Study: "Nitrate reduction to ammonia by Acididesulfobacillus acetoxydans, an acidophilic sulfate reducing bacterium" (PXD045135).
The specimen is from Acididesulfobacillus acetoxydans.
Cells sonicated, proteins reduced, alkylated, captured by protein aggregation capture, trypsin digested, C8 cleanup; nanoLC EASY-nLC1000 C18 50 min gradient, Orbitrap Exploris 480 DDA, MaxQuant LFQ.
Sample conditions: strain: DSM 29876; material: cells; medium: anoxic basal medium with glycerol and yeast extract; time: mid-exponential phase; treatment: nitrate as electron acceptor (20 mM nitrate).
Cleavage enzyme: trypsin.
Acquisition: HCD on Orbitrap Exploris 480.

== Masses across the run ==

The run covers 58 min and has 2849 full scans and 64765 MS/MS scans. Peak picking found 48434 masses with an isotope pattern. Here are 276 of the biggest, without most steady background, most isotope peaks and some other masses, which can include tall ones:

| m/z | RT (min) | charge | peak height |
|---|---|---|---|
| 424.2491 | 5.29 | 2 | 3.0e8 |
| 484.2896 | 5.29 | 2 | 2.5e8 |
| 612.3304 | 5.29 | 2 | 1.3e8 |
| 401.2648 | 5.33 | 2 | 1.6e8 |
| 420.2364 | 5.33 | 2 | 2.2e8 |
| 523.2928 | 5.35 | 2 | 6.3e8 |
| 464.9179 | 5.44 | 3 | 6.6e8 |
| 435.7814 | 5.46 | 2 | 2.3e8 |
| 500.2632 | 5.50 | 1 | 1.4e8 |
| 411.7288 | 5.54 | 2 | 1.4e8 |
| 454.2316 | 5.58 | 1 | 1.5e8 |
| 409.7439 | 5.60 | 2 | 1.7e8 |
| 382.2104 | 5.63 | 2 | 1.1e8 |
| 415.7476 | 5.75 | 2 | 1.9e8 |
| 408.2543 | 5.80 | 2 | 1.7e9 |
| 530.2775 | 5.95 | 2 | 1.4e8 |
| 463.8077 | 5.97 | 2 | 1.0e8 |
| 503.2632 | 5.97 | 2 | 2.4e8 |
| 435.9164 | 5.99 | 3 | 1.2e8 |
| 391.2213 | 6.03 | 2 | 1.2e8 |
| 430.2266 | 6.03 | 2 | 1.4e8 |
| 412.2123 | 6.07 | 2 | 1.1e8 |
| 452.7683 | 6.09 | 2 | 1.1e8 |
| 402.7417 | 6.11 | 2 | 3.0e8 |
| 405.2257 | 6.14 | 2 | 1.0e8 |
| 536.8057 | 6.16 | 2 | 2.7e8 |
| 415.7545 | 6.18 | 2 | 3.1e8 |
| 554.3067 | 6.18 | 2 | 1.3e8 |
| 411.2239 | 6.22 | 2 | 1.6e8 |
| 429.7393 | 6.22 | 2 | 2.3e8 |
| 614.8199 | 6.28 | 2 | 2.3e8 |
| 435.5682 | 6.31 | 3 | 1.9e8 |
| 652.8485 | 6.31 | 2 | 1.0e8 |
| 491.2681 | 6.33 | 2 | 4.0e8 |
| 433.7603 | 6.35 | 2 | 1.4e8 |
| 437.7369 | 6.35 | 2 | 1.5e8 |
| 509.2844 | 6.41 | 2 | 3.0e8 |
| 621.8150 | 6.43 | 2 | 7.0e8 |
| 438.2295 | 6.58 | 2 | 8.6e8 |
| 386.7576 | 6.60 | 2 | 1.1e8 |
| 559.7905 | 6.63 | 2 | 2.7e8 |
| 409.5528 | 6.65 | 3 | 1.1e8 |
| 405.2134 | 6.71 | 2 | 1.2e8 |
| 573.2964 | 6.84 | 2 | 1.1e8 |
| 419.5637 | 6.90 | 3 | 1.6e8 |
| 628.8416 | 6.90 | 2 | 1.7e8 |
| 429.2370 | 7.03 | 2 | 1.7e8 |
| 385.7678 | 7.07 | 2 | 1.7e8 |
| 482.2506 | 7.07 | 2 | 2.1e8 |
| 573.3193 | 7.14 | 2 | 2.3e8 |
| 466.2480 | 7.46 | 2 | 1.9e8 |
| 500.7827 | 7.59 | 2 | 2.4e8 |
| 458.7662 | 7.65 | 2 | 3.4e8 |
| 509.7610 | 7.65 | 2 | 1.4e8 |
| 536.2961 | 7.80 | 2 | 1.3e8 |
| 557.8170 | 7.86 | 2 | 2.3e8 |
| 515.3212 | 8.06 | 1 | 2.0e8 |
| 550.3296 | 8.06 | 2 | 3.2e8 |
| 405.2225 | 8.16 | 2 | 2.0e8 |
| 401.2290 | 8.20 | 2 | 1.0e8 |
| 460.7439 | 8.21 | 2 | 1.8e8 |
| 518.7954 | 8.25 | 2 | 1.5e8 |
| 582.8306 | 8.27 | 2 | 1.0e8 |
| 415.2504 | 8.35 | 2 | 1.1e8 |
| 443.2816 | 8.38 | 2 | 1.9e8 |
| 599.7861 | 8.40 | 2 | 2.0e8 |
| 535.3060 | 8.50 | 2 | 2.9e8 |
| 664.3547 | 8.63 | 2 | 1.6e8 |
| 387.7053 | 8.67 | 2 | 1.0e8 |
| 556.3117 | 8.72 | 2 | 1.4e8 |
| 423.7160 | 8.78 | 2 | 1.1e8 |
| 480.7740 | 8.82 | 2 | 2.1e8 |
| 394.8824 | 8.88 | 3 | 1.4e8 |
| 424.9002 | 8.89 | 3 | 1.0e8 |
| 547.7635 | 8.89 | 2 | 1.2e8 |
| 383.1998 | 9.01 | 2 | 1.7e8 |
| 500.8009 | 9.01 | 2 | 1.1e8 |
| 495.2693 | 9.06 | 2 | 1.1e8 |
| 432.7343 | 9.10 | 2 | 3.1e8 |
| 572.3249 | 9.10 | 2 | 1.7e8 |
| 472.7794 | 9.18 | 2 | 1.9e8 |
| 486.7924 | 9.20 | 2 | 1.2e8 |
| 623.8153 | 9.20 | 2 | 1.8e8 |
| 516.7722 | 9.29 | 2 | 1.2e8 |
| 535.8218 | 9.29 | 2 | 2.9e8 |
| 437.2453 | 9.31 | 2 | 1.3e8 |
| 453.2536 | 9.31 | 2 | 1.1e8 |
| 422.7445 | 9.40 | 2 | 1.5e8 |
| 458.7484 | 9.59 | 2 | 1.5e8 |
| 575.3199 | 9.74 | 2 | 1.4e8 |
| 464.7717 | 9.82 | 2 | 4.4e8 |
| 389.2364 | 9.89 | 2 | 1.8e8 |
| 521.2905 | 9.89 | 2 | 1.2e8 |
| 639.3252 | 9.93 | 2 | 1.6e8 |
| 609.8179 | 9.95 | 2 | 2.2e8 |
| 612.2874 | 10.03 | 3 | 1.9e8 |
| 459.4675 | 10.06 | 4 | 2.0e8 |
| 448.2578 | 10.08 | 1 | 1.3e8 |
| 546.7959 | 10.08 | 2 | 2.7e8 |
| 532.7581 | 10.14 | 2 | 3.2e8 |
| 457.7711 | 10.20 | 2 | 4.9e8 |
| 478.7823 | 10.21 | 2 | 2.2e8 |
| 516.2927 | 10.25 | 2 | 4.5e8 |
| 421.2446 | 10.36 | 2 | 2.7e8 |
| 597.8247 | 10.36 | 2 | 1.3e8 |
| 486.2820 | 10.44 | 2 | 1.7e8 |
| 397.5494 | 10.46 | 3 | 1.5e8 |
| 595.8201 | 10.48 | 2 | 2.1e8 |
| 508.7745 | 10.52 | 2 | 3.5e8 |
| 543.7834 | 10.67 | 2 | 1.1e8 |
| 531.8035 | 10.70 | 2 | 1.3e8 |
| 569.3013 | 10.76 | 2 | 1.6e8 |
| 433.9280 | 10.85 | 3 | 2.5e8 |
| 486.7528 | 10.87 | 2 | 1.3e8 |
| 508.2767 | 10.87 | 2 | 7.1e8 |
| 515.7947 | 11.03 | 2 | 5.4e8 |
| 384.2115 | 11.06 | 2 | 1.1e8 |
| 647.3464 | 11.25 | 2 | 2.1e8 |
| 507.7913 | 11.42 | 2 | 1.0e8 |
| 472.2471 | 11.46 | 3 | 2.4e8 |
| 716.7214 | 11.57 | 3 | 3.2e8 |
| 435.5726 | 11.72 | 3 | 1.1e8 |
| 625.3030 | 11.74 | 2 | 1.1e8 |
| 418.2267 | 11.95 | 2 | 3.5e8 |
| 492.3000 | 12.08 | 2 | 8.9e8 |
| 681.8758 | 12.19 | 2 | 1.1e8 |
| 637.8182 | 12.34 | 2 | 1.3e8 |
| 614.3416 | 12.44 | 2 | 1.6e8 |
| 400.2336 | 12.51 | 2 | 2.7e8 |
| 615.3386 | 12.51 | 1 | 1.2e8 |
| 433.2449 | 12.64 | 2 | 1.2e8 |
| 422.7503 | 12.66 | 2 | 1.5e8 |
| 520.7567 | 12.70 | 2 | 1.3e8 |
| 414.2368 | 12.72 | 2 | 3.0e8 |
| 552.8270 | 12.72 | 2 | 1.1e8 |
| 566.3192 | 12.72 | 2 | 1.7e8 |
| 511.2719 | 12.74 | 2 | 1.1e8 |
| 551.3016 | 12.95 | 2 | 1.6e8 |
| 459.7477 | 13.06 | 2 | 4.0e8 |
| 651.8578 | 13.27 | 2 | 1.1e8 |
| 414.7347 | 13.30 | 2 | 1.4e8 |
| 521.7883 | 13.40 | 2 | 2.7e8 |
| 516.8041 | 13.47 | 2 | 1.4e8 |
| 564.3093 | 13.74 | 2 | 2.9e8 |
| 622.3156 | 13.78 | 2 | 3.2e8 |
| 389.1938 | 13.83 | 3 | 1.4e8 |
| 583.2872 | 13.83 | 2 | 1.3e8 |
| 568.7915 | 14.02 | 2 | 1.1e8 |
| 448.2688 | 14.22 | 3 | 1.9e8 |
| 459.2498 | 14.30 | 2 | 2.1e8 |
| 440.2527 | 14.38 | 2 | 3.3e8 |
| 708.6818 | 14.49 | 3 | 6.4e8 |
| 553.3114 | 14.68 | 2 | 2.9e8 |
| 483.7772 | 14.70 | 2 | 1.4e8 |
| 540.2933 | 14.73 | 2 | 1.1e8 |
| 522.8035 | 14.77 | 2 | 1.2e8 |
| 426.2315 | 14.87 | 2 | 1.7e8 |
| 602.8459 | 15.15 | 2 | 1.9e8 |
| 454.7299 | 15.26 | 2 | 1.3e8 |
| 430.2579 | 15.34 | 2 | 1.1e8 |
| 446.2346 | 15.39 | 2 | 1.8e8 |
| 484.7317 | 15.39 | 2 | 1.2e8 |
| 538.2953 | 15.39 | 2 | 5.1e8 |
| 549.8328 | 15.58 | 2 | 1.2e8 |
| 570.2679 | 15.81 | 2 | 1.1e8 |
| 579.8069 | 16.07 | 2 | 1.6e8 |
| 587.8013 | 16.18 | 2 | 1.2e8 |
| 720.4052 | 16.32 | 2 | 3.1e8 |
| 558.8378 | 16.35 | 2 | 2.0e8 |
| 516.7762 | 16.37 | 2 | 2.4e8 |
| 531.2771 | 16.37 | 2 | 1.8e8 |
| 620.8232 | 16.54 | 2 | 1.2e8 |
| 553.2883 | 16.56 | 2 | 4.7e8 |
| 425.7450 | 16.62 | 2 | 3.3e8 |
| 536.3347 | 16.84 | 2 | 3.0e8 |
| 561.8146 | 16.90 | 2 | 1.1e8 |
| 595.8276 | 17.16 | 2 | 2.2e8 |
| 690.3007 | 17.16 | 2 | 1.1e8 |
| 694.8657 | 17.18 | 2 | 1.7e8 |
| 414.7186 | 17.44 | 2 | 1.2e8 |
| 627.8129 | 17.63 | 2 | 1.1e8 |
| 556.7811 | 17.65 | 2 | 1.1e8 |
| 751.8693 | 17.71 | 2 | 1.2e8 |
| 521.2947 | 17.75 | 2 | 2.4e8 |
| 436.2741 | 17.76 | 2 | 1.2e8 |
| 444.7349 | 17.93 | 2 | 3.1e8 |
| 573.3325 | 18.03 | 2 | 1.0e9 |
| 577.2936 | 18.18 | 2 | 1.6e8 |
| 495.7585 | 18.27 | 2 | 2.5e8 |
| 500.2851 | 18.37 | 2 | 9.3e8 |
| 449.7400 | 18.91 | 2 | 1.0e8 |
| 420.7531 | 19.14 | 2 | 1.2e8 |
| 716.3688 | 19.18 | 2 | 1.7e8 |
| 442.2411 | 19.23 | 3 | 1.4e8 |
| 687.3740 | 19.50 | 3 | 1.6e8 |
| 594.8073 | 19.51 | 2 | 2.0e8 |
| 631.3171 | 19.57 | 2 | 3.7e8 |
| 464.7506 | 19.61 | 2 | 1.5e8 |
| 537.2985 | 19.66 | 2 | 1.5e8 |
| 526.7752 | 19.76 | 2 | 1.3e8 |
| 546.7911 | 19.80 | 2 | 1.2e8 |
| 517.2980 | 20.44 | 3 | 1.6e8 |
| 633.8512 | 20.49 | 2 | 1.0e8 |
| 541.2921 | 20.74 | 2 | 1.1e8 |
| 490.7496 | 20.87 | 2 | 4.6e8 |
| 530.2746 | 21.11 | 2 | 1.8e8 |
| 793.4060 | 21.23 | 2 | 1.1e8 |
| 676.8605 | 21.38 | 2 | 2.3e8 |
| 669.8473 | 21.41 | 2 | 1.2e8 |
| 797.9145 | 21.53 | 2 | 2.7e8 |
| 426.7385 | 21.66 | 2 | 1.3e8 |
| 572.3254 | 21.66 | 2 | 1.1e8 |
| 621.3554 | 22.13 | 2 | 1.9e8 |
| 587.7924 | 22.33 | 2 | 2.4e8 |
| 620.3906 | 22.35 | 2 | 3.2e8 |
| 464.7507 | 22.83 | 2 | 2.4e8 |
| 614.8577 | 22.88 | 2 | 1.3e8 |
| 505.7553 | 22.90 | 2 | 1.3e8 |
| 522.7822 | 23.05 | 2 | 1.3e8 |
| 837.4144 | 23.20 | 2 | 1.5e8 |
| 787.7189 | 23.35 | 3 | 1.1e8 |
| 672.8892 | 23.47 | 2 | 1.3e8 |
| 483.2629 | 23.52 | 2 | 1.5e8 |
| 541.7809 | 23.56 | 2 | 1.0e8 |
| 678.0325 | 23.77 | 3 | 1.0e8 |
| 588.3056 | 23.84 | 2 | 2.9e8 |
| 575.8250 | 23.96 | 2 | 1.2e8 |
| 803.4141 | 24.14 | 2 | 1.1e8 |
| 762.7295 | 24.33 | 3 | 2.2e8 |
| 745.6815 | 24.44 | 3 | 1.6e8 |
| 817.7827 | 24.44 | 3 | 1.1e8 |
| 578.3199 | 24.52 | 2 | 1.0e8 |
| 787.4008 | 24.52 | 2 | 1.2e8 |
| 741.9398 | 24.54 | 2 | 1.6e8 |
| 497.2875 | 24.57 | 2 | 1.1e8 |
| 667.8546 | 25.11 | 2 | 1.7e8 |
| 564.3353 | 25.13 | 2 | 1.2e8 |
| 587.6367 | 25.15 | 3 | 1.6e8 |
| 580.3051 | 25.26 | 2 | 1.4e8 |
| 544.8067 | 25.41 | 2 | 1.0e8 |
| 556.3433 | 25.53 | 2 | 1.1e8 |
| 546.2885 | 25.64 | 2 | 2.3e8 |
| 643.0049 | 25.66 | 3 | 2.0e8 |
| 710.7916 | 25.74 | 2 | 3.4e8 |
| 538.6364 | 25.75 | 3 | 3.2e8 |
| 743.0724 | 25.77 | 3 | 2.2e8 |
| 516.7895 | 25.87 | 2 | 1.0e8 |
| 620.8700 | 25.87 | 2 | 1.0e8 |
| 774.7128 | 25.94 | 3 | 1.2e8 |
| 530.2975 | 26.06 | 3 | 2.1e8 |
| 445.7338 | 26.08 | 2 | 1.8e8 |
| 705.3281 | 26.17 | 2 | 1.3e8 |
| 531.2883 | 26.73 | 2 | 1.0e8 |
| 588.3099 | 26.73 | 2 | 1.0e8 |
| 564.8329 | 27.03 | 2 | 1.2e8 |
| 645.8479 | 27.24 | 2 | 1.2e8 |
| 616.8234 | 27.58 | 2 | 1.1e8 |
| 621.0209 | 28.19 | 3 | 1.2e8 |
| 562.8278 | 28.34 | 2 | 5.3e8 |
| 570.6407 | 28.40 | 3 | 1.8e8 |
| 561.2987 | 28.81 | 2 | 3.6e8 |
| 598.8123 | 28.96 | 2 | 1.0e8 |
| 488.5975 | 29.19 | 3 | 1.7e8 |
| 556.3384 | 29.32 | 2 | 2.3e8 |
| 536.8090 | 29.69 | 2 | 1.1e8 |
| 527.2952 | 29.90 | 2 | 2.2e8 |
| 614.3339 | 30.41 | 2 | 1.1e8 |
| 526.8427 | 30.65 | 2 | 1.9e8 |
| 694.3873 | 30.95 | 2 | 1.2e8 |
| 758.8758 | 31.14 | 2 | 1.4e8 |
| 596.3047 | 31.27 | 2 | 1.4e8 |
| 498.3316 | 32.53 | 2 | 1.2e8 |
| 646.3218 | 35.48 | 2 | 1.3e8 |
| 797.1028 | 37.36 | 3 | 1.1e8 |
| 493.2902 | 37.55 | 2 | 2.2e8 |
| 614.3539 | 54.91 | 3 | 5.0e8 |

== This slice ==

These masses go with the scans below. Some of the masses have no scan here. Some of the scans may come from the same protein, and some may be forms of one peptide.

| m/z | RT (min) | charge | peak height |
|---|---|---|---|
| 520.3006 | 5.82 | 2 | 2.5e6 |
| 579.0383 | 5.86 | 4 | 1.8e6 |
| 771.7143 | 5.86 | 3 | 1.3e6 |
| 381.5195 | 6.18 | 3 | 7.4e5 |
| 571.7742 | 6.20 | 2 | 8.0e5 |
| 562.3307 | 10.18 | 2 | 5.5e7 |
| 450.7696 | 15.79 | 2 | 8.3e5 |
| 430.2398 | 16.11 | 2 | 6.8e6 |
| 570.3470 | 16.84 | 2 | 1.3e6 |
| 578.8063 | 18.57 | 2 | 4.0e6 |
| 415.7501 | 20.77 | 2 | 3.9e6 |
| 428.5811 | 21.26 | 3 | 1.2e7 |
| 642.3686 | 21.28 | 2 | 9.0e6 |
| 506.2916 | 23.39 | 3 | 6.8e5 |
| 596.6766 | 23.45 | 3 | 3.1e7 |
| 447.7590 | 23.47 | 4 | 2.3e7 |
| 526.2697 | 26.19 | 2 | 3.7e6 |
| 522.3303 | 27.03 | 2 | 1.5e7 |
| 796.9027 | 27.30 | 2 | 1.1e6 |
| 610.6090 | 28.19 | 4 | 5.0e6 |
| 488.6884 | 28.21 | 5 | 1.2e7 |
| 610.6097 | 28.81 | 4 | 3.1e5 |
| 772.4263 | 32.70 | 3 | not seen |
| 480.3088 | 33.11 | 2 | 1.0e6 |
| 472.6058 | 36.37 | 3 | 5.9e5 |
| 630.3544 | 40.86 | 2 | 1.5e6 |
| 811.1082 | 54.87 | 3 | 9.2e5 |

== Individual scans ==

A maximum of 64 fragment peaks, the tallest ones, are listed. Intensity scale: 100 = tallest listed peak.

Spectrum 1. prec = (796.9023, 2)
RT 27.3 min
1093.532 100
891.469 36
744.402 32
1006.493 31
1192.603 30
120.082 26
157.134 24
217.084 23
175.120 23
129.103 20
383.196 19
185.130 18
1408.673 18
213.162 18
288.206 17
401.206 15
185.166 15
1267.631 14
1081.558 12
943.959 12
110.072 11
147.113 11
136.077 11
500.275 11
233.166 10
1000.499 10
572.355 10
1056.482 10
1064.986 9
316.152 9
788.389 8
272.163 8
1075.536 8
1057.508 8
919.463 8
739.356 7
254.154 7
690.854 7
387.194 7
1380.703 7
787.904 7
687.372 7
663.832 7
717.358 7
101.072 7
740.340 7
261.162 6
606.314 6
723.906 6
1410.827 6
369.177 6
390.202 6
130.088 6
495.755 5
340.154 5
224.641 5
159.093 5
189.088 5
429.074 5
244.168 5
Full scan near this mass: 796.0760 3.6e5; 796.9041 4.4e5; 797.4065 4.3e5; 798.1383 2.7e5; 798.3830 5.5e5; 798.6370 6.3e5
Sequence: ALSEVSDFGDNAVLR (very high)
Annotated peaks: 175.120 y1, 288.206 y2, 572.355 y5, 687.372 y6, 744.402 y7, 891.469 y8, 1006.493 y9, 1093.532 y10, 1192.603 y11, 1408.673 y13, 185.130 b2, 272.163 b3, 401.206 b4, 500.275 b5, 1075.536 y10-H2O, 254.154 b3-H2O, 383.196 b4-H2O, 157.134 a2, 244.168 a3, 787.904 p-H2O^2, 788.389 p-NH3^2, 185.166 int VL-CO, 189.088 int SE-CO, 213.162 int VL, 217.084 int SE, 316.152 int SEV, 120.082 immonium F

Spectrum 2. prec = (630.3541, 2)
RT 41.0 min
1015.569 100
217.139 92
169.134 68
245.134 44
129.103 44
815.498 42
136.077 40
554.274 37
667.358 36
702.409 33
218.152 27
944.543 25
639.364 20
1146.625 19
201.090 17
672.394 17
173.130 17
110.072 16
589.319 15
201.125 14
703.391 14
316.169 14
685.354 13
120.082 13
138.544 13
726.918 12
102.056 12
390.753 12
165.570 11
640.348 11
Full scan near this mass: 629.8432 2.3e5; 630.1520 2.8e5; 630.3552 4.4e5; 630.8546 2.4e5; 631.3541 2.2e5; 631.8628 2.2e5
Sequence: LMAELLEELAK (very high)
Annotated peaks: 218.152 y2, 589.319 y5, 702.409 y6, 815.498 y7, 944.543 y8, 1015.569 y9, 1146.625 y10, 245.134 b2, 316.169 b3, 129.103 y1-H2O, 201.125 y2-NH3, 217.139 a2, 201.090 int AE, 102.056 immonium E

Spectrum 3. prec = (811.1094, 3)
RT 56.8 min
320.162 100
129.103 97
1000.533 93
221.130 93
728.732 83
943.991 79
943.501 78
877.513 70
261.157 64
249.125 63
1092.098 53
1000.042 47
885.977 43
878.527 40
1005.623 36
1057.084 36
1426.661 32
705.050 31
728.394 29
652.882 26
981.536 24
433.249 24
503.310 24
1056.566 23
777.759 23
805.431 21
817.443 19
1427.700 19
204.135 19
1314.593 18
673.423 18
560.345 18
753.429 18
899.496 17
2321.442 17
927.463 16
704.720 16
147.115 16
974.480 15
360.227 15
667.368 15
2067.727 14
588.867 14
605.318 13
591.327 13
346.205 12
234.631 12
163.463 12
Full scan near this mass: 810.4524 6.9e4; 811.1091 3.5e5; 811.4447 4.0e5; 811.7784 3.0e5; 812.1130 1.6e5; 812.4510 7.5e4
Sequence: TFALIDHEAEEGIKGFLSIVGGK (very high)
Annotated peaks: 147.115 y1, 204.135 y2, 261.157 y3, 360.227 y4, 560.345 y6, 673.423 y7, 877.513 y9, 1005.623 y10, 503.310 y10^2, 652.882 y13^2, 817.443 y16^2, 885.977 y17^2, 943.501 y18^2, 1000.042 y19^2, 1056.566 y20^2, 704.720 y20^3, 1092.098 y21^2, 728.394 y21^3, 249.125 b2, 320.162 b3, 433.249 b4, 927.463 b8, 1426.661 b13, 129.103 y1-H2O, 221.130 a2, 805.431 p-NH3^3, 705.050 y20^3 isotope

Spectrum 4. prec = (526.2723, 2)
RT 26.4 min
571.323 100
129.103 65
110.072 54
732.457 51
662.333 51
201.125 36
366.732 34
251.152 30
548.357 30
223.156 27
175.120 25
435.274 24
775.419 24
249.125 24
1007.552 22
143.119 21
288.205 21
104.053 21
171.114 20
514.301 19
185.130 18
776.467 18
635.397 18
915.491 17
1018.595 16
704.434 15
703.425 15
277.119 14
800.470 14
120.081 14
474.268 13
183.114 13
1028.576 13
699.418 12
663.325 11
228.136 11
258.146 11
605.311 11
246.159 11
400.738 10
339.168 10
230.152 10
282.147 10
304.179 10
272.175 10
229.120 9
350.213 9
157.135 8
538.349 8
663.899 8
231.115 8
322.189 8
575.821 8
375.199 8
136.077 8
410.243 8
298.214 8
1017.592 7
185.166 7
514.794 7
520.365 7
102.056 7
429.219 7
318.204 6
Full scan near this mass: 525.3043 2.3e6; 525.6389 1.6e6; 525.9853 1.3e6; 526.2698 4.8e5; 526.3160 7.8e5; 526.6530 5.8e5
Sequence: EFLGMVEAR (very high)
Annotated peaks: 175.120 y1, 246.159 y2, 375.199 y3, 474.268 y4, 605.311 y5, 662.333 y6, 775.419 y7, 277.119 b2, 429.219 b4-H2O, 102.056 a1, 249.125 a2, 104.053 immonium M, 120.081 immonium F
Apparently also in the isolation window: HLALILDTKGPEIR, 3+, precursor 525.98. Ions: 251.152 b2, 288.205 y2, 322.189 b3, 435.274 b4, 514.301 y4, 548.357 b5, 571.323 y5, 699.418 y6, 776.467 b7, 800.470 y7, 915.491 y8, 1028.576 y9

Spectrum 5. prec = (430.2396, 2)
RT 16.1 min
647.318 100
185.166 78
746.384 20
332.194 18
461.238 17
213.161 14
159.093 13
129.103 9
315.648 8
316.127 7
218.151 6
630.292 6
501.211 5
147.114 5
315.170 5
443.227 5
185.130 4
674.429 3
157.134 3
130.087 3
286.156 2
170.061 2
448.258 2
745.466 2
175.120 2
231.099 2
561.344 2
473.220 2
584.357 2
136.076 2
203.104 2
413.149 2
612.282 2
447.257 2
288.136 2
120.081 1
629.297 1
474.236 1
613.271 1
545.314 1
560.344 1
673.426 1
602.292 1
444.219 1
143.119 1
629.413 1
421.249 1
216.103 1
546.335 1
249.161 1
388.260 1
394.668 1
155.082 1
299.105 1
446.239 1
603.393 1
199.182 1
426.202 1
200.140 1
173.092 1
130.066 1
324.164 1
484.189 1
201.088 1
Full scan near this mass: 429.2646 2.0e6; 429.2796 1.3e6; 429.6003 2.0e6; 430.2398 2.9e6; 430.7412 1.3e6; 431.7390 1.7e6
Sequence: LVWENAK (very high)
Annotated peaks: 147.114 y1, 218.151 y2, 332.194 y3, 461.238 y4, 647.318 y5, 324.164 y5^2, 746.384 y6, 213.161 b2, 129.103 y1-H2O, 130.087 y1-NH3, 200.140 y2-H2O, 315.170 y3-NH3, 443.227 y4-H2O, 630.292 y5-NH3, 315.648 y5-NH3^2, 185.166 a2, 286.156 int VW, 501.211 int WENA, 159.093 immonium W

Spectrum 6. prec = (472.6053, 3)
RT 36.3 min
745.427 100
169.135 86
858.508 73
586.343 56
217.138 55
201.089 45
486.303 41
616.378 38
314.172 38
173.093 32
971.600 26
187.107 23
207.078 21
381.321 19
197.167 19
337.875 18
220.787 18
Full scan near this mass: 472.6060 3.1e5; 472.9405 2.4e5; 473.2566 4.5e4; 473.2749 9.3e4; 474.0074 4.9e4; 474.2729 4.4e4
Against scan 2, the neutral mass is about 156.10 Da heavier. Moved by the same mass: that scan's y5 to 745.427 (y6 here), y6 to 858.508 (y7 here), y7 to 971.600 (y8 here).
Sequence: LMAELLEELAKR (high)
Annotated peaks: 616.378 y5, 745.427 y6, 858.508 y7, 971.600 y8, 486.303 y8^2, 586.343 y10^2, 217.138 a2, 173.093 int AE-CO, 201.089 int AE, 314.172 int AEL

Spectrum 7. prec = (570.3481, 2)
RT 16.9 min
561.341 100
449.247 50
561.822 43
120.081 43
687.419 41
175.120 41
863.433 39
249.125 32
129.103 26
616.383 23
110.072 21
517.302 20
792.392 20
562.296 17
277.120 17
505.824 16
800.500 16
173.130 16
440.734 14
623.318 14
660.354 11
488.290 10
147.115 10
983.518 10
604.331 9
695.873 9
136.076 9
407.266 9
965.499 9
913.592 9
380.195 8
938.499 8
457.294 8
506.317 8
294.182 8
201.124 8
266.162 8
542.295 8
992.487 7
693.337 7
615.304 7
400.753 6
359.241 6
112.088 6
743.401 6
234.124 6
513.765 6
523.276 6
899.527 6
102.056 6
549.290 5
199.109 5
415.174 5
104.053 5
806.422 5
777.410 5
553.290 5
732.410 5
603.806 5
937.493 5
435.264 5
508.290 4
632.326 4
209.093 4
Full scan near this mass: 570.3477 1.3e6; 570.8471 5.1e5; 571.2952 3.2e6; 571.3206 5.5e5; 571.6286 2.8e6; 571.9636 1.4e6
Sequence: EPLLAKEALR (very high)
Annotated peaks: 175.120 y1, 359.241 y3, 488.290 y4, 616.383 y5, 687.419 y6, 800.500 y7, 400.753 y7^2, 913.592 y8, 457.294 y8^2, 505.824 y9^2, 209.093 b2-H2O, 435.264 b4-H2O, 102.056 a1, 199.109 a2, 561.341 p-H2O^2, 561.822 p-NH3^2, 112.088 immonium R-NH3

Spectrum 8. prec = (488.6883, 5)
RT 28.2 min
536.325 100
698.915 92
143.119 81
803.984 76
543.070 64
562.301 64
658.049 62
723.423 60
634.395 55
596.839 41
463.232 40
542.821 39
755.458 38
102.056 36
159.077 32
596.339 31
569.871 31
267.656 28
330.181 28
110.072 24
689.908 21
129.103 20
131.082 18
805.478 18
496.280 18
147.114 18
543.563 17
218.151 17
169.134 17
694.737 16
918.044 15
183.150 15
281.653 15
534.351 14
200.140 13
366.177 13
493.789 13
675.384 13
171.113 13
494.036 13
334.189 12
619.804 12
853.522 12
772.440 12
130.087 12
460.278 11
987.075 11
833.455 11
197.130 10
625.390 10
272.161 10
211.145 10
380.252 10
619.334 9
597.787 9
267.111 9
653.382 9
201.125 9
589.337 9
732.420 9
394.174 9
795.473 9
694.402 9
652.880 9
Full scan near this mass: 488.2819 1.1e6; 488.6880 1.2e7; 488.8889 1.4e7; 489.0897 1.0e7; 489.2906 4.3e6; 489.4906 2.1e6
Sequence: TGIPVHEVPLEEALKREPLLAK (very high)
Annotated peaks: 147.114 y1, 218.151 y2, 534.351 y9^2, 569.871 y10^2, 380.252 y10^3, 634.395 y11^2, 698.915 y12^2, 755.458 y13^2, 803.984 y14^2, 536.325 y14^3, 853.522 y15^2, 918.044 y16^2, 658.049 y17^3, 723.423 y19^3, 159.077 b2, 272.161 b3, 833.455 b8, 129.103 y1-H2O, 130.087 y1-NH3, 200.140 y2-H2O, 201.125 y2-NH3, 625.390 y11-H2O^2, 689.908 y12-H2O^2, 795.473 y14-NH3^2, 131.082 a2, 143.119 int GI-CO, 169.134 int PV-CO, 171.113 int GI, 183.150 int IP-CO, 197.130 int PV, 211.145 int IP, 267.111 int HE, 334.189 int PVH, 366.177 int VHE, 463.232 int PVHE, 562.301 int PVHEV, 102.056 immonium E, 110.072 immonium H

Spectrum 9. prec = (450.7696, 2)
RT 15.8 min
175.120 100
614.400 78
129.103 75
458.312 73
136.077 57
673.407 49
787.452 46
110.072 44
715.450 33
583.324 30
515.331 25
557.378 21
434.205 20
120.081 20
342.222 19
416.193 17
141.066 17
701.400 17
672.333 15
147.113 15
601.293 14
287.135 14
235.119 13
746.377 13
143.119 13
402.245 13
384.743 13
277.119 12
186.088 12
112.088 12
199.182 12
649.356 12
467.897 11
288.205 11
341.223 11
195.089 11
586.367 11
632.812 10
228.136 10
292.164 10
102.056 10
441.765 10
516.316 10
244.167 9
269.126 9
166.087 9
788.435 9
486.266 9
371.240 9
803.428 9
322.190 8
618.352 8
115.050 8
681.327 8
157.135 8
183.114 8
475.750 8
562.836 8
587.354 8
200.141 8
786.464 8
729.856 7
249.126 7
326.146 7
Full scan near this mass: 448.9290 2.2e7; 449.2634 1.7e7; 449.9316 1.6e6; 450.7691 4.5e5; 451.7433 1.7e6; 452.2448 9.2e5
Sequence: GGATGVGILR (very high)
Annotated peaks: 175.120 y1, 288.205 y2, 458.312 y4, 557.378 y5, 614.400 y6, 715.450 y7, 115.050 b2, 186.088 b3, 287.135 b4, 384.743 y8-H2O^2, 269.126 b4-H2O, 326.146 b5-H2O, 441.765 p-H2O^2, 112.088 immonium R-NH3

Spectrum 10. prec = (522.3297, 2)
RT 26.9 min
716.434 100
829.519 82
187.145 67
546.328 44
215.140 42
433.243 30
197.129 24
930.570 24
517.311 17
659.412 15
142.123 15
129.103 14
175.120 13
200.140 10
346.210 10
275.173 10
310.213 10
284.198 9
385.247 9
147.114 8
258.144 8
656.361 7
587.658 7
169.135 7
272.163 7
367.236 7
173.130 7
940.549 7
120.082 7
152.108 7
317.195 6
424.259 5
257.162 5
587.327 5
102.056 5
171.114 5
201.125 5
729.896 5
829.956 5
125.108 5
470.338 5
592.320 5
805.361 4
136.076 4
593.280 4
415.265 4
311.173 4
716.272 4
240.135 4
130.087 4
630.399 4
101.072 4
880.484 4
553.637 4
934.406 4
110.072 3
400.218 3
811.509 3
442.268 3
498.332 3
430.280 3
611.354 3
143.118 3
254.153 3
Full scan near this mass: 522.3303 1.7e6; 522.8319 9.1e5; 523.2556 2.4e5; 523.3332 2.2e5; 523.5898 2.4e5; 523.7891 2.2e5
Sequence: LTLGILSAQK (very high)
Annotated peaks: 147.114 y1, 275.173 y2, 346.210 y3, 433.243 y4, 546.328 y5, 659.412 y6, 716.434 y7, 829.519 y8, 415.265 y8^2, 930.570 y9, 215.140 b2, 385.247 b4, 498.332 b5, 129.103 y1-H2O, 130.087 y1-NH3, 257.162 y2-H2O, 258.144 y2-NH3, 811.509 y8-H2O, 197.129 b2-H2O, 310.213 b3-H2O, 367.236 b4-H2O, 187.145 a2, 470.338 a5, 143.118 int LG-CO, 171.114 int LG, 173.130 int LS-CO, 201.125 int LS, 254.153 int TLG-H2O, 272.163 int TLG, 284.198 int LGI, 101.072 immonium Q
Apparently also in the isolation window: KMADFPDEISLAAR, 3+, precursor 521.94. Ions: 175.120 y1, 317.195 y3, 430.280 y4, 517.311 y5, 593.280 b5, 630.399 y6, 805.361 b7, 934.406 b8

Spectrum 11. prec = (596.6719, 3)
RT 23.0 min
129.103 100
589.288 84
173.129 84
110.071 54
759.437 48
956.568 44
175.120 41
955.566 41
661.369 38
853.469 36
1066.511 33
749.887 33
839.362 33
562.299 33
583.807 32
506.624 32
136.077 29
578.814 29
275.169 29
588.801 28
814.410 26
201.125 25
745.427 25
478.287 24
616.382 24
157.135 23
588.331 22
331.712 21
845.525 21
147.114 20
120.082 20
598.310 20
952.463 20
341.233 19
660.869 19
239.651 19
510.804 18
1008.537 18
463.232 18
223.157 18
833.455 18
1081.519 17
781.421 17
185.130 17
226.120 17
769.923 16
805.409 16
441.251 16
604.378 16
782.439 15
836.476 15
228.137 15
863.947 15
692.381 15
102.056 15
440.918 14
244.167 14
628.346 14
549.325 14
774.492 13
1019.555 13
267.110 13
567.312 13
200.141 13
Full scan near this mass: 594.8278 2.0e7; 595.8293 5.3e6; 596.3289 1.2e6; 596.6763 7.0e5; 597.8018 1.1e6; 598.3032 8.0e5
Compared with scan 8, this peptide measures about 651.41 Da lighter. Recurring here: scan 8's b8. Moved by the same mass, divided by the ion's charge: scan 8's y10^2 to 244.167 (y4^2 here), y14^2 to 478.287 (y8^2 here).
Sequence: TGIPVHEVPLEEALKR (high)
Annotated peaks: 175.120 y1, 244.167 y4^2, 616.382 y5, 745.427 y6, 955.566 y8, 478.287 y8^2, 660.869 y11^2, 833.455 b8, 200.141 y3-NH3^2, 102.056 immonium E, 110.071 immonium H, 956.568 y8 isotope

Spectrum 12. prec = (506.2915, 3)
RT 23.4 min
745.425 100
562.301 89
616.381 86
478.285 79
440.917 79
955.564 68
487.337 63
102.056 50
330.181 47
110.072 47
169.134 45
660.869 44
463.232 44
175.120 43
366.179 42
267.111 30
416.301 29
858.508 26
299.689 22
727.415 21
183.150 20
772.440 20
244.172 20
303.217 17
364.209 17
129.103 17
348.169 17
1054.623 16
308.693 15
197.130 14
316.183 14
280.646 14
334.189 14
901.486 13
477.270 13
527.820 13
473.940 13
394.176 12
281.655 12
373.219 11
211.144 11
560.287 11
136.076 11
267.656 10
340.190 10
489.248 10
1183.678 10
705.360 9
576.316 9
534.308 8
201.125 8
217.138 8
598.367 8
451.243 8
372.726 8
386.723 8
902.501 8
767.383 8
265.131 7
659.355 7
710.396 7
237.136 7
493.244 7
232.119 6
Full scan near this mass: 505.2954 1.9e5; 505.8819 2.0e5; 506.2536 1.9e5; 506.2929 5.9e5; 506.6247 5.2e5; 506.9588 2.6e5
Compared with scan 11, this peptide measures about 271.14 Da lighter. Recurring here: that scan's y1, y4^2, y5, y6, y8, y8^2 and y11^2. Shifted by that mass: that scan's b8 to 562.301 (b5 here).
Sequence: PVHEVPLEEALKR (very high)
Annotated peaks: 175.120 y1, 303.217 y2, 416.301 y3, 487.337 y4, 244.172 y4^2, 616.381 y5, 308.693 y5^2, 745.425 y6, 373.219 y6^2, 858.508 y7, 955.564 y8, 478.285 y8^2, 1054.623 y9, 527.820 y9^2, 1183.678 y10, 660.869 y11^2, 440.917 y11^3, 473.940 y12^3, 197.130 b2, 334.189 b3, 463.232 b4, 232.119 b4^2, 562.301 b5, 281.655 b5^2, 659.355 b6, 330.181 b6^2, 772.440 b7, 386.723 b7^2, 901.486 b8, 451.243 b8^2, 598.367 y5-H2O, 299.689 y5-H2O^2, 727.415 y6-H2O, 364.209 y6-H2O^2, 316.183 b3-H2O, 169.134 a2, 534.308 a5, 183.150 int PL-CO, 211.144 int PL, 237.136 int VH, 267.111 int HE, 340.190 int PLE, 348.169 int VHE-H2O, 366.179 int VHE, 102.056 immonium E, 110.072 immonium H

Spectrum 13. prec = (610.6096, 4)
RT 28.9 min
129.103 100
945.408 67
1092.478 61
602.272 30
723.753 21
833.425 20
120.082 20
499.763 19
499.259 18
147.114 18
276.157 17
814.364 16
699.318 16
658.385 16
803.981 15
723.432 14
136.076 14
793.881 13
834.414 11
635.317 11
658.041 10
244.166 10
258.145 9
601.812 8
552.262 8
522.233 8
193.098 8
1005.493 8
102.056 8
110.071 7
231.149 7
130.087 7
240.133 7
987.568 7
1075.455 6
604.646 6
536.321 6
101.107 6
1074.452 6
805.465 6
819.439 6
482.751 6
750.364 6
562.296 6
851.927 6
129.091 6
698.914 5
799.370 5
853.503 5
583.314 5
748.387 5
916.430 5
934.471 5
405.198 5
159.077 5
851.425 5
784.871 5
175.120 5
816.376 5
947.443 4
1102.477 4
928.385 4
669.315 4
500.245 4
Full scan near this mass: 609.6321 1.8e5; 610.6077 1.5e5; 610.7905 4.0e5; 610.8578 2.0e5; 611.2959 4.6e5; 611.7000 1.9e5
The same neutral mass as scan 8, in a different charge state. Shared peaks include scan 8's b2, y1, y12^2, y14^2, y14^3, y15^2, y17^3 and y19^3.
Sequence: TGIPVHEVPLEEALKREPLLAK (high)
Annotated peaks: 147.114 y1, 698.914 y12^2, 803.981 y14^2, 536.321 y14^3, 853.503 y15^2, 658.041 y17^3, 723.432 y19^3, 159.077 b2, 129.103 y1-H2O, 130.087 y1-NH3, 244.166 a3, 101.107 immonium K, 102.056 immonium E, 110.071 immonium H
Apparently also in the isolation window: KFMDFFEEK, 2+, precursor 610.79. Ions: 276.157 y2, 405.198 y3, 814.364 y6, 816.376 b6, 945.408 y7, 1092.478 y8

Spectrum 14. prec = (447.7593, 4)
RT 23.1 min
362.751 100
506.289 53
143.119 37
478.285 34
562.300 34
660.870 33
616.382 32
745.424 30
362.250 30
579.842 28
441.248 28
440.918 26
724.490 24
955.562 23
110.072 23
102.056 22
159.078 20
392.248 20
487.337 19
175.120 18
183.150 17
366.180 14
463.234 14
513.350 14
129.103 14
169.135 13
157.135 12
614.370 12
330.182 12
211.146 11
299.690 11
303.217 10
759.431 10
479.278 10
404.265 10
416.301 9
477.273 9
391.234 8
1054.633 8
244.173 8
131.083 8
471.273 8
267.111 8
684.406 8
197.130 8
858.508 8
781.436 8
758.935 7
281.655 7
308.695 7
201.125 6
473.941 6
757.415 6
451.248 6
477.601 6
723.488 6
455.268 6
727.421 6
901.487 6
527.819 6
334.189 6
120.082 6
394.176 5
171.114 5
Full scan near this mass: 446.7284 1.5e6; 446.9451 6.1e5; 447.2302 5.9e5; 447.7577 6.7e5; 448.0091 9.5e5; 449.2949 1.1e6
Same neutral mass as scan 11, in a different charge state and at about the same time. Shared peaks include that scan's y1, y4^2, y5, y6, y8, y8^2 and y11^2.
Sequence: TGIPVHEVPLEEALKR (very high)
Annotated peaks: 175.120 y1, 303.217 y2, 416.301 y3, 487.337 y4, 244.173 y4^2, 616.382 y5, 308.695 y5^2, 745.424 y6, 858.508 y7, 955.562 y8, 478.285 y8^2, 1054.633 y9, 527.819 y9^2, 660.870 y11^2, 440.918 y11^3, 473.941 y12^3, 758.935 y13^2, 506.289 y13^3, 159.078 b2, 299.690 y5-H2O^2, 727.421 y6-H2O, 131.083 a2, 334.189 int PVH, 366.180 int VHE, 463.234 int PVHE, 562.300 int PVHEV, 102.056 immonium E, 110.072 immonium H, 441.248 y11^3 isotope, 759.431 y13^2 isotope

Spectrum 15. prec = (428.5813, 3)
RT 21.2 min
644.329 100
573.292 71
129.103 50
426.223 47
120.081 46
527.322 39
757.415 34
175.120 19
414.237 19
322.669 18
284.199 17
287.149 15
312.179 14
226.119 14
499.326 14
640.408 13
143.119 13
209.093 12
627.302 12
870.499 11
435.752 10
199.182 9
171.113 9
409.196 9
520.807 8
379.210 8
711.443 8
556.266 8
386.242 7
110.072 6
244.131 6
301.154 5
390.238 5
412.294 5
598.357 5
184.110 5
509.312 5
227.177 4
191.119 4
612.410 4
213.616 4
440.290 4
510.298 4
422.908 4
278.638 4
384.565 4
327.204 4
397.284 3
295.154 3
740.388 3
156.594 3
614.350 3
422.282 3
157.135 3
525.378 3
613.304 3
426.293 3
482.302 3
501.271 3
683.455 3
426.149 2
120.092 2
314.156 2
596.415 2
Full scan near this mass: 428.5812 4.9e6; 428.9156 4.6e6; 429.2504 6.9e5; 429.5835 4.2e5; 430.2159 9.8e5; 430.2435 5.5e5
Sequence: DKGILLAFNHR (very high)
Annotated peaks: 175.120 y1, 312.179 y2, 156.594 y2^2, 426.223 y3, 213.616 y3^2, 573.292 y4, 287.149 y4^2, 644.329 y5, 322.669 y5^2, 757.415 y6, 379.210 y6^2, 870.499 y7, 435.752 y7^2, 520.807 y9^2, 390.238 y10^3, 244.131 b2, 301.154 b3, 414.237 b4, 527.322 b5, 640.408 b6, 711.443 b7, 295.154 y2-NH3, 409.196 y3-NH3, 556.266 y4-NH3, 278.638 y4-NH3^2, 627.302 y5-NH3, 314.156 y5-NH3^2, 740.388 y6-NH3, 226.119 b2-H2O, 509.312 b5-H2O, 510.298 b5-NH3, 386.242 a4, 499.326 a5, 612.410 a6, 422.908 p-NH3^3, 143.119 int GI-CO, 171.113 int GI, 199.182 int IL-CO, 227.177 int IL, 284.199 int GIL, 397.284 int GILL, 412.294 int KGIL, 110.072 immonium H, 120.081 immonium F

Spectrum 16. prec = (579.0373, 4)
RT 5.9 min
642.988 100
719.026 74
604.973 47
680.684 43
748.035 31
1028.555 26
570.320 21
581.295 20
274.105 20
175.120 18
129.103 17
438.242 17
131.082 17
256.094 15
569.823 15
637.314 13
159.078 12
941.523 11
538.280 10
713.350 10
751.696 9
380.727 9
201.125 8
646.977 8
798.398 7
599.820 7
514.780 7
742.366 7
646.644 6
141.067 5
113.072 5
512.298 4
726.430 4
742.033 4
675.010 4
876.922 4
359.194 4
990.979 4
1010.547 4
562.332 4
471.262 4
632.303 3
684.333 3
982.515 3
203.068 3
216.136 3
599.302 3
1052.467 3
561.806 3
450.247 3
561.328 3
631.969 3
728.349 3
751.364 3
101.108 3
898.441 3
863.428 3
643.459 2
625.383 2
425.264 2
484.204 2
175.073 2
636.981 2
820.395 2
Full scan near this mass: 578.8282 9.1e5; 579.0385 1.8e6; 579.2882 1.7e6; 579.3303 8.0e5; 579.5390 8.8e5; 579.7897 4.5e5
Sequence: ASDLNAENSGRPPEDRETAKR (very high)
Annotated peaks: 175.120 y1, 380.727 y6^2, 438.242 y7^2, 599.820 y10^2, 538.280 y14^3, 581.295 y15^3, 604.973 y16^3, 642.988 y17^3, 680.684 y18^3, 719.026 y19^3, 748.035 y20^3, 159.078 b2, 274.105 b3, 798.398 y14-NH3^2, 898.441 y16-NH3^2, 141.067 b2-H2O, 256.094 b3-H2O, 484.204 b5-NH3, 131.082 a2, 175.073 int SD-CO, 203.068 int SD, 101.108 immonium K
Apparently also in the isolation window: KSGGTTISHLR, 2+, precursor 578.83. Ions: 216.136 b2, 425.264 y3, 512.298 y4, 625.383 y5, 726.430 y6, 941.523 y9, 1028.555 y10

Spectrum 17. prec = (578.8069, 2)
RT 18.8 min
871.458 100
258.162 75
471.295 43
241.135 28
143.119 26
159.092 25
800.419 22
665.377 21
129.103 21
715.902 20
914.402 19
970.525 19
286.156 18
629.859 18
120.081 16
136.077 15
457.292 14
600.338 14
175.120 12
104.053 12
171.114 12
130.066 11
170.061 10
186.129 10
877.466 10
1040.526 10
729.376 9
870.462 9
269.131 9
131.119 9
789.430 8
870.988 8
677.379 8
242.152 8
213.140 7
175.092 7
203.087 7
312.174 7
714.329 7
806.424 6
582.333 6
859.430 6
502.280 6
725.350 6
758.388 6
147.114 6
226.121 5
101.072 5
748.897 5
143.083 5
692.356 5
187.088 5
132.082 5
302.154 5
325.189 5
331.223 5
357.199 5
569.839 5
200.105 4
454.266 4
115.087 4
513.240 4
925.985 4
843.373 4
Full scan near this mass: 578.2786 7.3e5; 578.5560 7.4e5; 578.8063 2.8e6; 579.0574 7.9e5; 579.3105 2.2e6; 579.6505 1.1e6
Sequence: WVAAEEPNLK (very high)
Annotated peaks: 147.114 y1, 471.295 y4, 600.338 y5, 729.376 y6, 800.419 y7, 871.458 y8, 970.525 y9, 286.156 b2, 129.103 y1-H2O, 454.266 y4-NH3, 582.333 y5-H2O, 258.162 a2, 115.087 int AA-CO, 143.083 int AA, 242.152 int VAA, 325.189 int PNL, 159.092 immonium W
Apparently also in the isolation window: AVMAAQGSVLTNKYAEGYPGKR, 4+, precursor 578.56. Ions: 171.114 b2, 175.120 y1, 302.154 b3, 457.292 y4, 677.379 y6, 806.424 y7, 1040.526 y9

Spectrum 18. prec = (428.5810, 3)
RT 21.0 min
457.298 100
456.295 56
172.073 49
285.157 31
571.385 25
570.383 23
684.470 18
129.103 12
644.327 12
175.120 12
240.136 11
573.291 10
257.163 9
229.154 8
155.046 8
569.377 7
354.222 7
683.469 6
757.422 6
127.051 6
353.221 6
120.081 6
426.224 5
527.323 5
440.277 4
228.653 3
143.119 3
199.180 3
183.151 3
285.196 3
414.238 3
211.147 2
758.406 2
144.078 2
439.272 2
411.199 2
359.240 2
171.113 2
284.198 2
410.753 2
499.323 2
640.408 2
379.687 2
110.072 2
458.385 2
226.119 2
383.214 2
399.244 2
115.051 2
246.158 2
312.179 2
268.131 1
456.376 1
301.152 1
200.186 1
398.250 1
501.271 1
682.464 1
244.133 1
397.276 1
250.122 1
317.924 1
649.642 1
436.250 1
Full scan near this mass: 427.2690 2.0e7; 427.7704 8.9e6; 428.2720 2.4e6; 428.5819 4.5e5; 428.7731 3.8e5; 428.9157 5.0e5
The same precursor as scan 15 and at about the same time. Recurring here: that scan's b5, b6, y1, y2, y3, y4, y5 and y6.
Sequence: DKGILLAFNHR (high)
Annotated peaks: 175.120 y1, 312.179 y2, 426.224 y3, 573.291 y4, 644.327 y5, 757.422 y6, 244.133 b2, 301.152 b3, 414.238 b4, 527.323 b5, 640.408 b6, 226.119 b2-H2O, 110.072 immonium H, 120.081 immonium F
Apparently also in the isolation window: GNLLPIAR, 2+, precursor 427.27. Ions: 172.073 b2, 246.158 y2, 285.157 b3, 359.240 y3, 456.295 y4, 569.377 y5, 682.464 y6

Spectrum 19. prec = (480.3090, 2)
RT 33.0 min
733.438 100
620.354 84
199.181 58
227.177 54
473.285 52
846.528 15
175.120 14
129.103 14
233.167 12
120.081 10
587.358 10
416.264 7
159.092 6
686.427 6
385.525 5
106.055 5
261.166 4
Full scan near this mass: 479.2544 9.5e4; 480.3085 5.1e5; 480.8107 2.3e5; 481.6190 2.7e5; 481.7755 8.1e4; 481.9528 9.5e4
Sequence: LLLFGGAIR (very high)
Annotated peaks: 175.120 y1, 416.264 y4, 473.285 y5, 620.354 y6, 733.438 y7, 846.528 y8, 227.177 b2, 199.181 a2, 120.081 immonium F

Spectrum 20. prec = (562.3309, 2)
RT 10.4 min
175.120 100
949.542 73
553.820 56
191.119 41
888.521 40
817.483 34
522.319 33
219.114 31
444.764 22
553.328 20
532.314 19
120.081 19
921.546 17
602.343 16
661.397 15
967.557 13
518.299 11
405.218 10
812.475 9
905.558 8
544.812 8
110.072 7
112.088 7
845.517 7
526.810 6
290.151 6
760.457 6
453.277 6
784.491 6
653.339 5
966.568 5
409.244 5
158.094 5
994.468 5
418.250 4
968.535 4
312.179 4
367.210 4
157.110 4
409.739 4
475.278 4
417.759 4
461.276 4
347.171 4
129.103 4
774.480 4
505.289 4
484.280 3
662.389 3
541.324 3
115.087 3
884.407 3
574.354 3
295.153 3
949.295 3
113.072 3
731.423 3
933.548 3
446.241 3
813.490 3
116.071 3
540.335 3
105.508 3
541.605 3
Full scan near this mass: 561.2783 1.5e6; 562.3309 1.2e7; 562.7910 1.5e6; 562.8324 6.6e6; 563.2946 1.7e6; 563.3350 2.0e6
Sequence: AFAGVRPLHR (very high)
Annotated peaks: 175.120 y1, 312.179 y2, 522.319 y4, 417.759 y7^2, 905.558 y8, 453.277 y8^2, 526.810 y9^2, 219.114 b2, 290.151 b3, 347.171 b4, 446.241 b5, 602.343 b6, 812.475 b8, 949.542 b9, 475.278 b9^2, 157.110 y1-H2O, 158.094 y1-NH3, 295.153 y2-NH3, 505.289 y4-NH3, 661.397 y5-NH3, 760.457 y6-NH3, 817.483 y7-NH3, 409.244 y7-NH3^2, 888.521 y8-NH3, 444.764 y8-NH3^2, 518.299 y9-NH3^2, 191.119 a2, 418.250 a5, 784.491 a8, 921.546 a9, 553.328 p-H2O^2, 553.820 p-NH3^2, 110.072 immonium H, 112.088 immonium R-NH3, 120.081 immonium F

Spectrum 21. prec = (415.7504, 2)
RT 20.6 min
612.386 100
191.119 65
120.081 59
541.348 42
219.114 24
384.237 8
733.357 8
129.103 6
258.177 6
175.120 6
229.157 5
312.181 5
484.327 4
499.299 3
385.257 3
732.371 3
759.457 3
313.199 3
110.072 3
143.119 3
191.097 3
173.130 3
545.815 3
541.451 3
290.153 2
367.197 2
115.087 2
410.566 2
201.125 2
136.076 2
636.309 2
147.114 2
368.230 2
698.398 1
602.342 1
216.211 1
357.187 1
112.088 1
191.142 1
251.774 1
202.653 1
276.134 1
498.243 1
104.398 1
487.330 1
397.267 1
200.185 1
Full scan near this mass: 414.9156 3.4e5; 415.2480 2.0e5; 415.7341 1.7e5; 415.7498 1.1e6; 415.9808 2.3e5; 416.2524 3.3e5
Relative to scan 20, this peptide measures about 293.16 Da lighter. Shared peaks include that scan's b2, b3 and b6. Moved by the same mass: scan 20's y4 to 229.157 (y2 here), y8 to 612.386 (y6 here).
Sequence: AFAGVRPL (very high)
Annotated peaks: 229.157 y2, 385.257 y3, 484.327 y4, 541.348 y5, 612.386 y6, 759.457 y7, 219.114 b2, 290.153 b3, 602.342 b6, 368.230 y3-NH3, 191.119 a2, 276.134 int FAG, 313.199 int GVR, 384.237 int AGVR, 112.088 immonium R-NH3, 120.081 immonium F

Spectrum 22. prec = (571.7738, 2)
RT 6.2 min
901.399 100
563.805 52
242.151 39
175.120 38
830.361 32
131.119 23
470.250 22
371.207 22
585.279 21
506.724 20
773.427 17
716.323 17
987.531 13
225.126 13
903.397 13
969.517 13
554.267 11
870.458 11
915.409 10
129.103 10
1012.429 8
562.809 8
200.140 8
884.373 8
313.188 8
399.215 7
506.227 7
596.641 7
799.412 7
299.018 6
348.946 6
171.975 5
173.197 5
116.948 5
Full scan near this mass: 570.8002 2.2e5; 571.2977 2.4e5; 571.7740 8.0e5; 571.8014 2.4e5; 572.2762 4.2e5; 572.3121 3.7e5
Sequence: IQANMDASHR (very high)
Annotated peaks: 175.120 y1, 399.215 y3, 470.250 y4, 585.279 y5, 716.323 y6, 830.361 y7, 901.399 y8, 242.151 b2, 313.188 b3, 884.373 y8-NH3, 1012.429 y9-NH3, 506.227 y9-H2O^2, 506.724 y9-NH3^2, 225.126 b2-NH3
Apparently also in the isolation window: RVDSQAAAAVR, 2+, precursor 572.32. Ions: 371.207 b3, 773.427 y8, 799.412 b8, 969.517 b10, 987.531 y10

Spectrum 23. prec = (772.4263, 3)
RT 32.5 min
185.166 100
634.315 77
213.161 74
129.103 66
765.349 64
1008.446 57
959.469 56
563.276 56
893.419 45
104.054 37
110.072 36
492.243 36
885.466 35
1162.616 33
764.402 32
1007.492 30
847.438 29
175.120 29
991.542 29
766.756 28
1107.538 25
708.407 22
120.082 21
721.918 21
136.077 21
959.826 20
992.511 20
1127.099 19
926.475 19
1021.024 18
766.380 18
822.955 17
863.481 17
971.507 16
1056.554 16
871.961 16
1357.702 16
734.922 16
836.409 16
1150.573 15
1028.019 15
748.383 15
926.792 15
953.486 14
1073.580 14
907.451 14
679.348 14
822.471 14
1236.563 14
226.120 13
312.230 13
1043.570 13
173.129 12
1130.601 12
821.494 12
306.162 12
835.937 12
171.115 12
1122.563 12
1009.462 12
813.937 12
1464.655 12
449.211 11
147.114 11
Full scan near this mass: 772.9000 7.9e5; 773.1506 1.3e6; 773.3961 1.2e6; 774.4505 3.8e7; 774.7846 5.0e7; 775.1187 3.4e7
Sequence: LREEYGVPVSINHLTYGLVR (high)
Annotated peaks: 175.120 y1, 708.407 y6, 821.494 y7, 734.922 y13^2, 847.438 b7, 1043.570 b9, 1130.601 b10, 1357.702 b12, 926.475 b8-H2O, 766.756 p-NH3^3, 110.072 immonium H, 136.077 immonium Y
Apparently also in the isolation window: IVVAYDKTGKPITTHDLEVDGAMAAWMR, 4+, precursor 772.90. Ions: 213.161 b2, 306.162 y2, 312.230 b3, 492.243 y3, 563.276 y4, 634.315 y5, 893.419 y8, 1008.446 y9, 1236.563 y11

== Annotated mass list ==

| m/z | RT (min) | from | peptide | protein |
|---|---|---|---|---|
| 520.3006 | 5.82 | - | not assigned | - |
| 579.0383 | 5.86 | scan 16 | ASDLNAENSGRPPEDRETAKR | prfC |
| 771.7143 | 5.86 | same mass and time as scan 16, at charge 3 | ASDLNAENSGRPPEDRETAKR | prfC |
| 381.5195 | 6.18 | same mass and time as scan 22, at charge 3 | IQANMDASHR | prfC |
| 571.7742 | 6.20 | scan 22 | IQANMDASHR | prfC |
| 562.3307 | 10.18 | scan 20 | AFAGVRPLHR | glycerol-3-phosphate dehydrogenase (A0A8S0W2E3) |
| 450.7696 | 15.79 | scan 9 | GGATGVGILR | glycerol-3-phosphate dehydrogenase (A0A8S0W2E3) |
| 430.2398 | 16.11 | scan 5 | LVWENAK | glycerol-3-phosphate dehydrogenase (A0A8S0W2E3) |
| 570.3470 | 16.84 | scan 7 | EPLLAKEALR | glycerol-3-phosphate dehydrogenase (A0A8S0W2E3) |
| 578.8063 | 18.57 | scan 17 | WVAAEEPNLK | prfC |
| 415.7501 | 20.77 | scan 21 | AFAGVRPL | glycerol-3-phosphate dehydrogenase (A0A8S0W2E3) |
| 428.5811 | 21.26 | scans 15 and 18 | DKGILLAFNHR | glycerol-3-phosphate dehydrogenase (A0A8S0W2E3) |
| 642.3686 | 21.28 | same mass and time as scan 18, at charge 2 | DKGILLAFNHR | glycerol-3-phosphate dehydrogenase (A0A8S0W2E3) |
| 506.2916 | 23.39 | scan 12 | PVHEVPLEEALKR | glycerol-3-phosphate dehydrogenase (A0A8S0W2E3) |
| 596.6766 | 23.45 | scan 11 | TGIPVHEVPLEEALKR | glycerol-3-phosphate dehydrogenase (A0A8S0W2E3) |
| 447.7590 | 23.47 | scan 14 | TGIPVHEVPLEEALKR | glycerol-3-phosphate dehydrogenase (A0A8S0W2E3) |
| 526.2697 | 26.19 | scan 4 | EFLGMVEAR | HEPN (A0A8S0WDW1) |
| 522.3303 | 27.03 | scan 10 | LTLGILSAQK | HEPN (A0A8S0WDW1) |
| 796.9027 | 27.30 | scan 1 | ALSEVSDFGDNAVLR | HEPN (A0A8S0WDW1) |
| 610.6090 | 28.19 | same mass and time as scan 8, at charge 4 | TGIPVHEVPLEEALKREPLLAK | glycerol-3-phosphate dehydrogenase (A0A8S0W2E3) |
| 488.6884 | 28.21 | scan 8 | TGIPVHEVPLEEALKREPLLAK | glycerol-3-phosphate dehydrogenase (A0A8S0W2E3) |
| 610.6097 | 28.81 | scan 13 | TGIPVHEVPLEEALKREPLLAK | glycerol-3-phosphate dehydrogenase (A0A8S0W2E3) |
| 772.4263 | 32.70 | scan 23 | LREEYGVPVSINHLTYGLVR | prfC |
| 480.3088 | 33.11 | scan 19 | LLLFGGAIR | prfC |
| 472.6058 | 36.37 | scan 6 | LMAELLEELAKR | HEPN (A0A8S0WDW1) |
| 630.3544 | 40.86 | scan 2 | LMAELLEELAK | HEPN (A0A8S0WDW1) |
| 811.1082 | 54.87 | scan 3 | TFALIDHEAEEGIKGFLSIVGGK | glycerol-3-phosphate dehydrogenase (A0A8S0W2E3) |

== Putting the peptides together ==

- Scans 1, 2, 4, 6 and 10: 5 peptides of HEPN (DEACI_0238, A0A8S0WDW1). These scans cover residues 4-13, 17-31, 84-92 and 117-128 of its 133 residues.
- Scans 3, 5, 7, 8, 9, 11, 12, 13, 14, 15, 18, 20 and 21: 10 peptides of glycerol-3-phosphate dehydrogenase (DEACI_1301, A0A8S0W2E3). These scans cover residues 13-22, 111-136, 150-156, 226-236, 305-314 and 339-361 of its 549 residues.
- Scans 16, 17, 19, 22 and 23: 5 peptides of Peptide chain release factor 3 (prfC, A0A8S0Y386). These scans cover residues 3-23, 54-62, 324-333 and 476-505 of its 552 residues.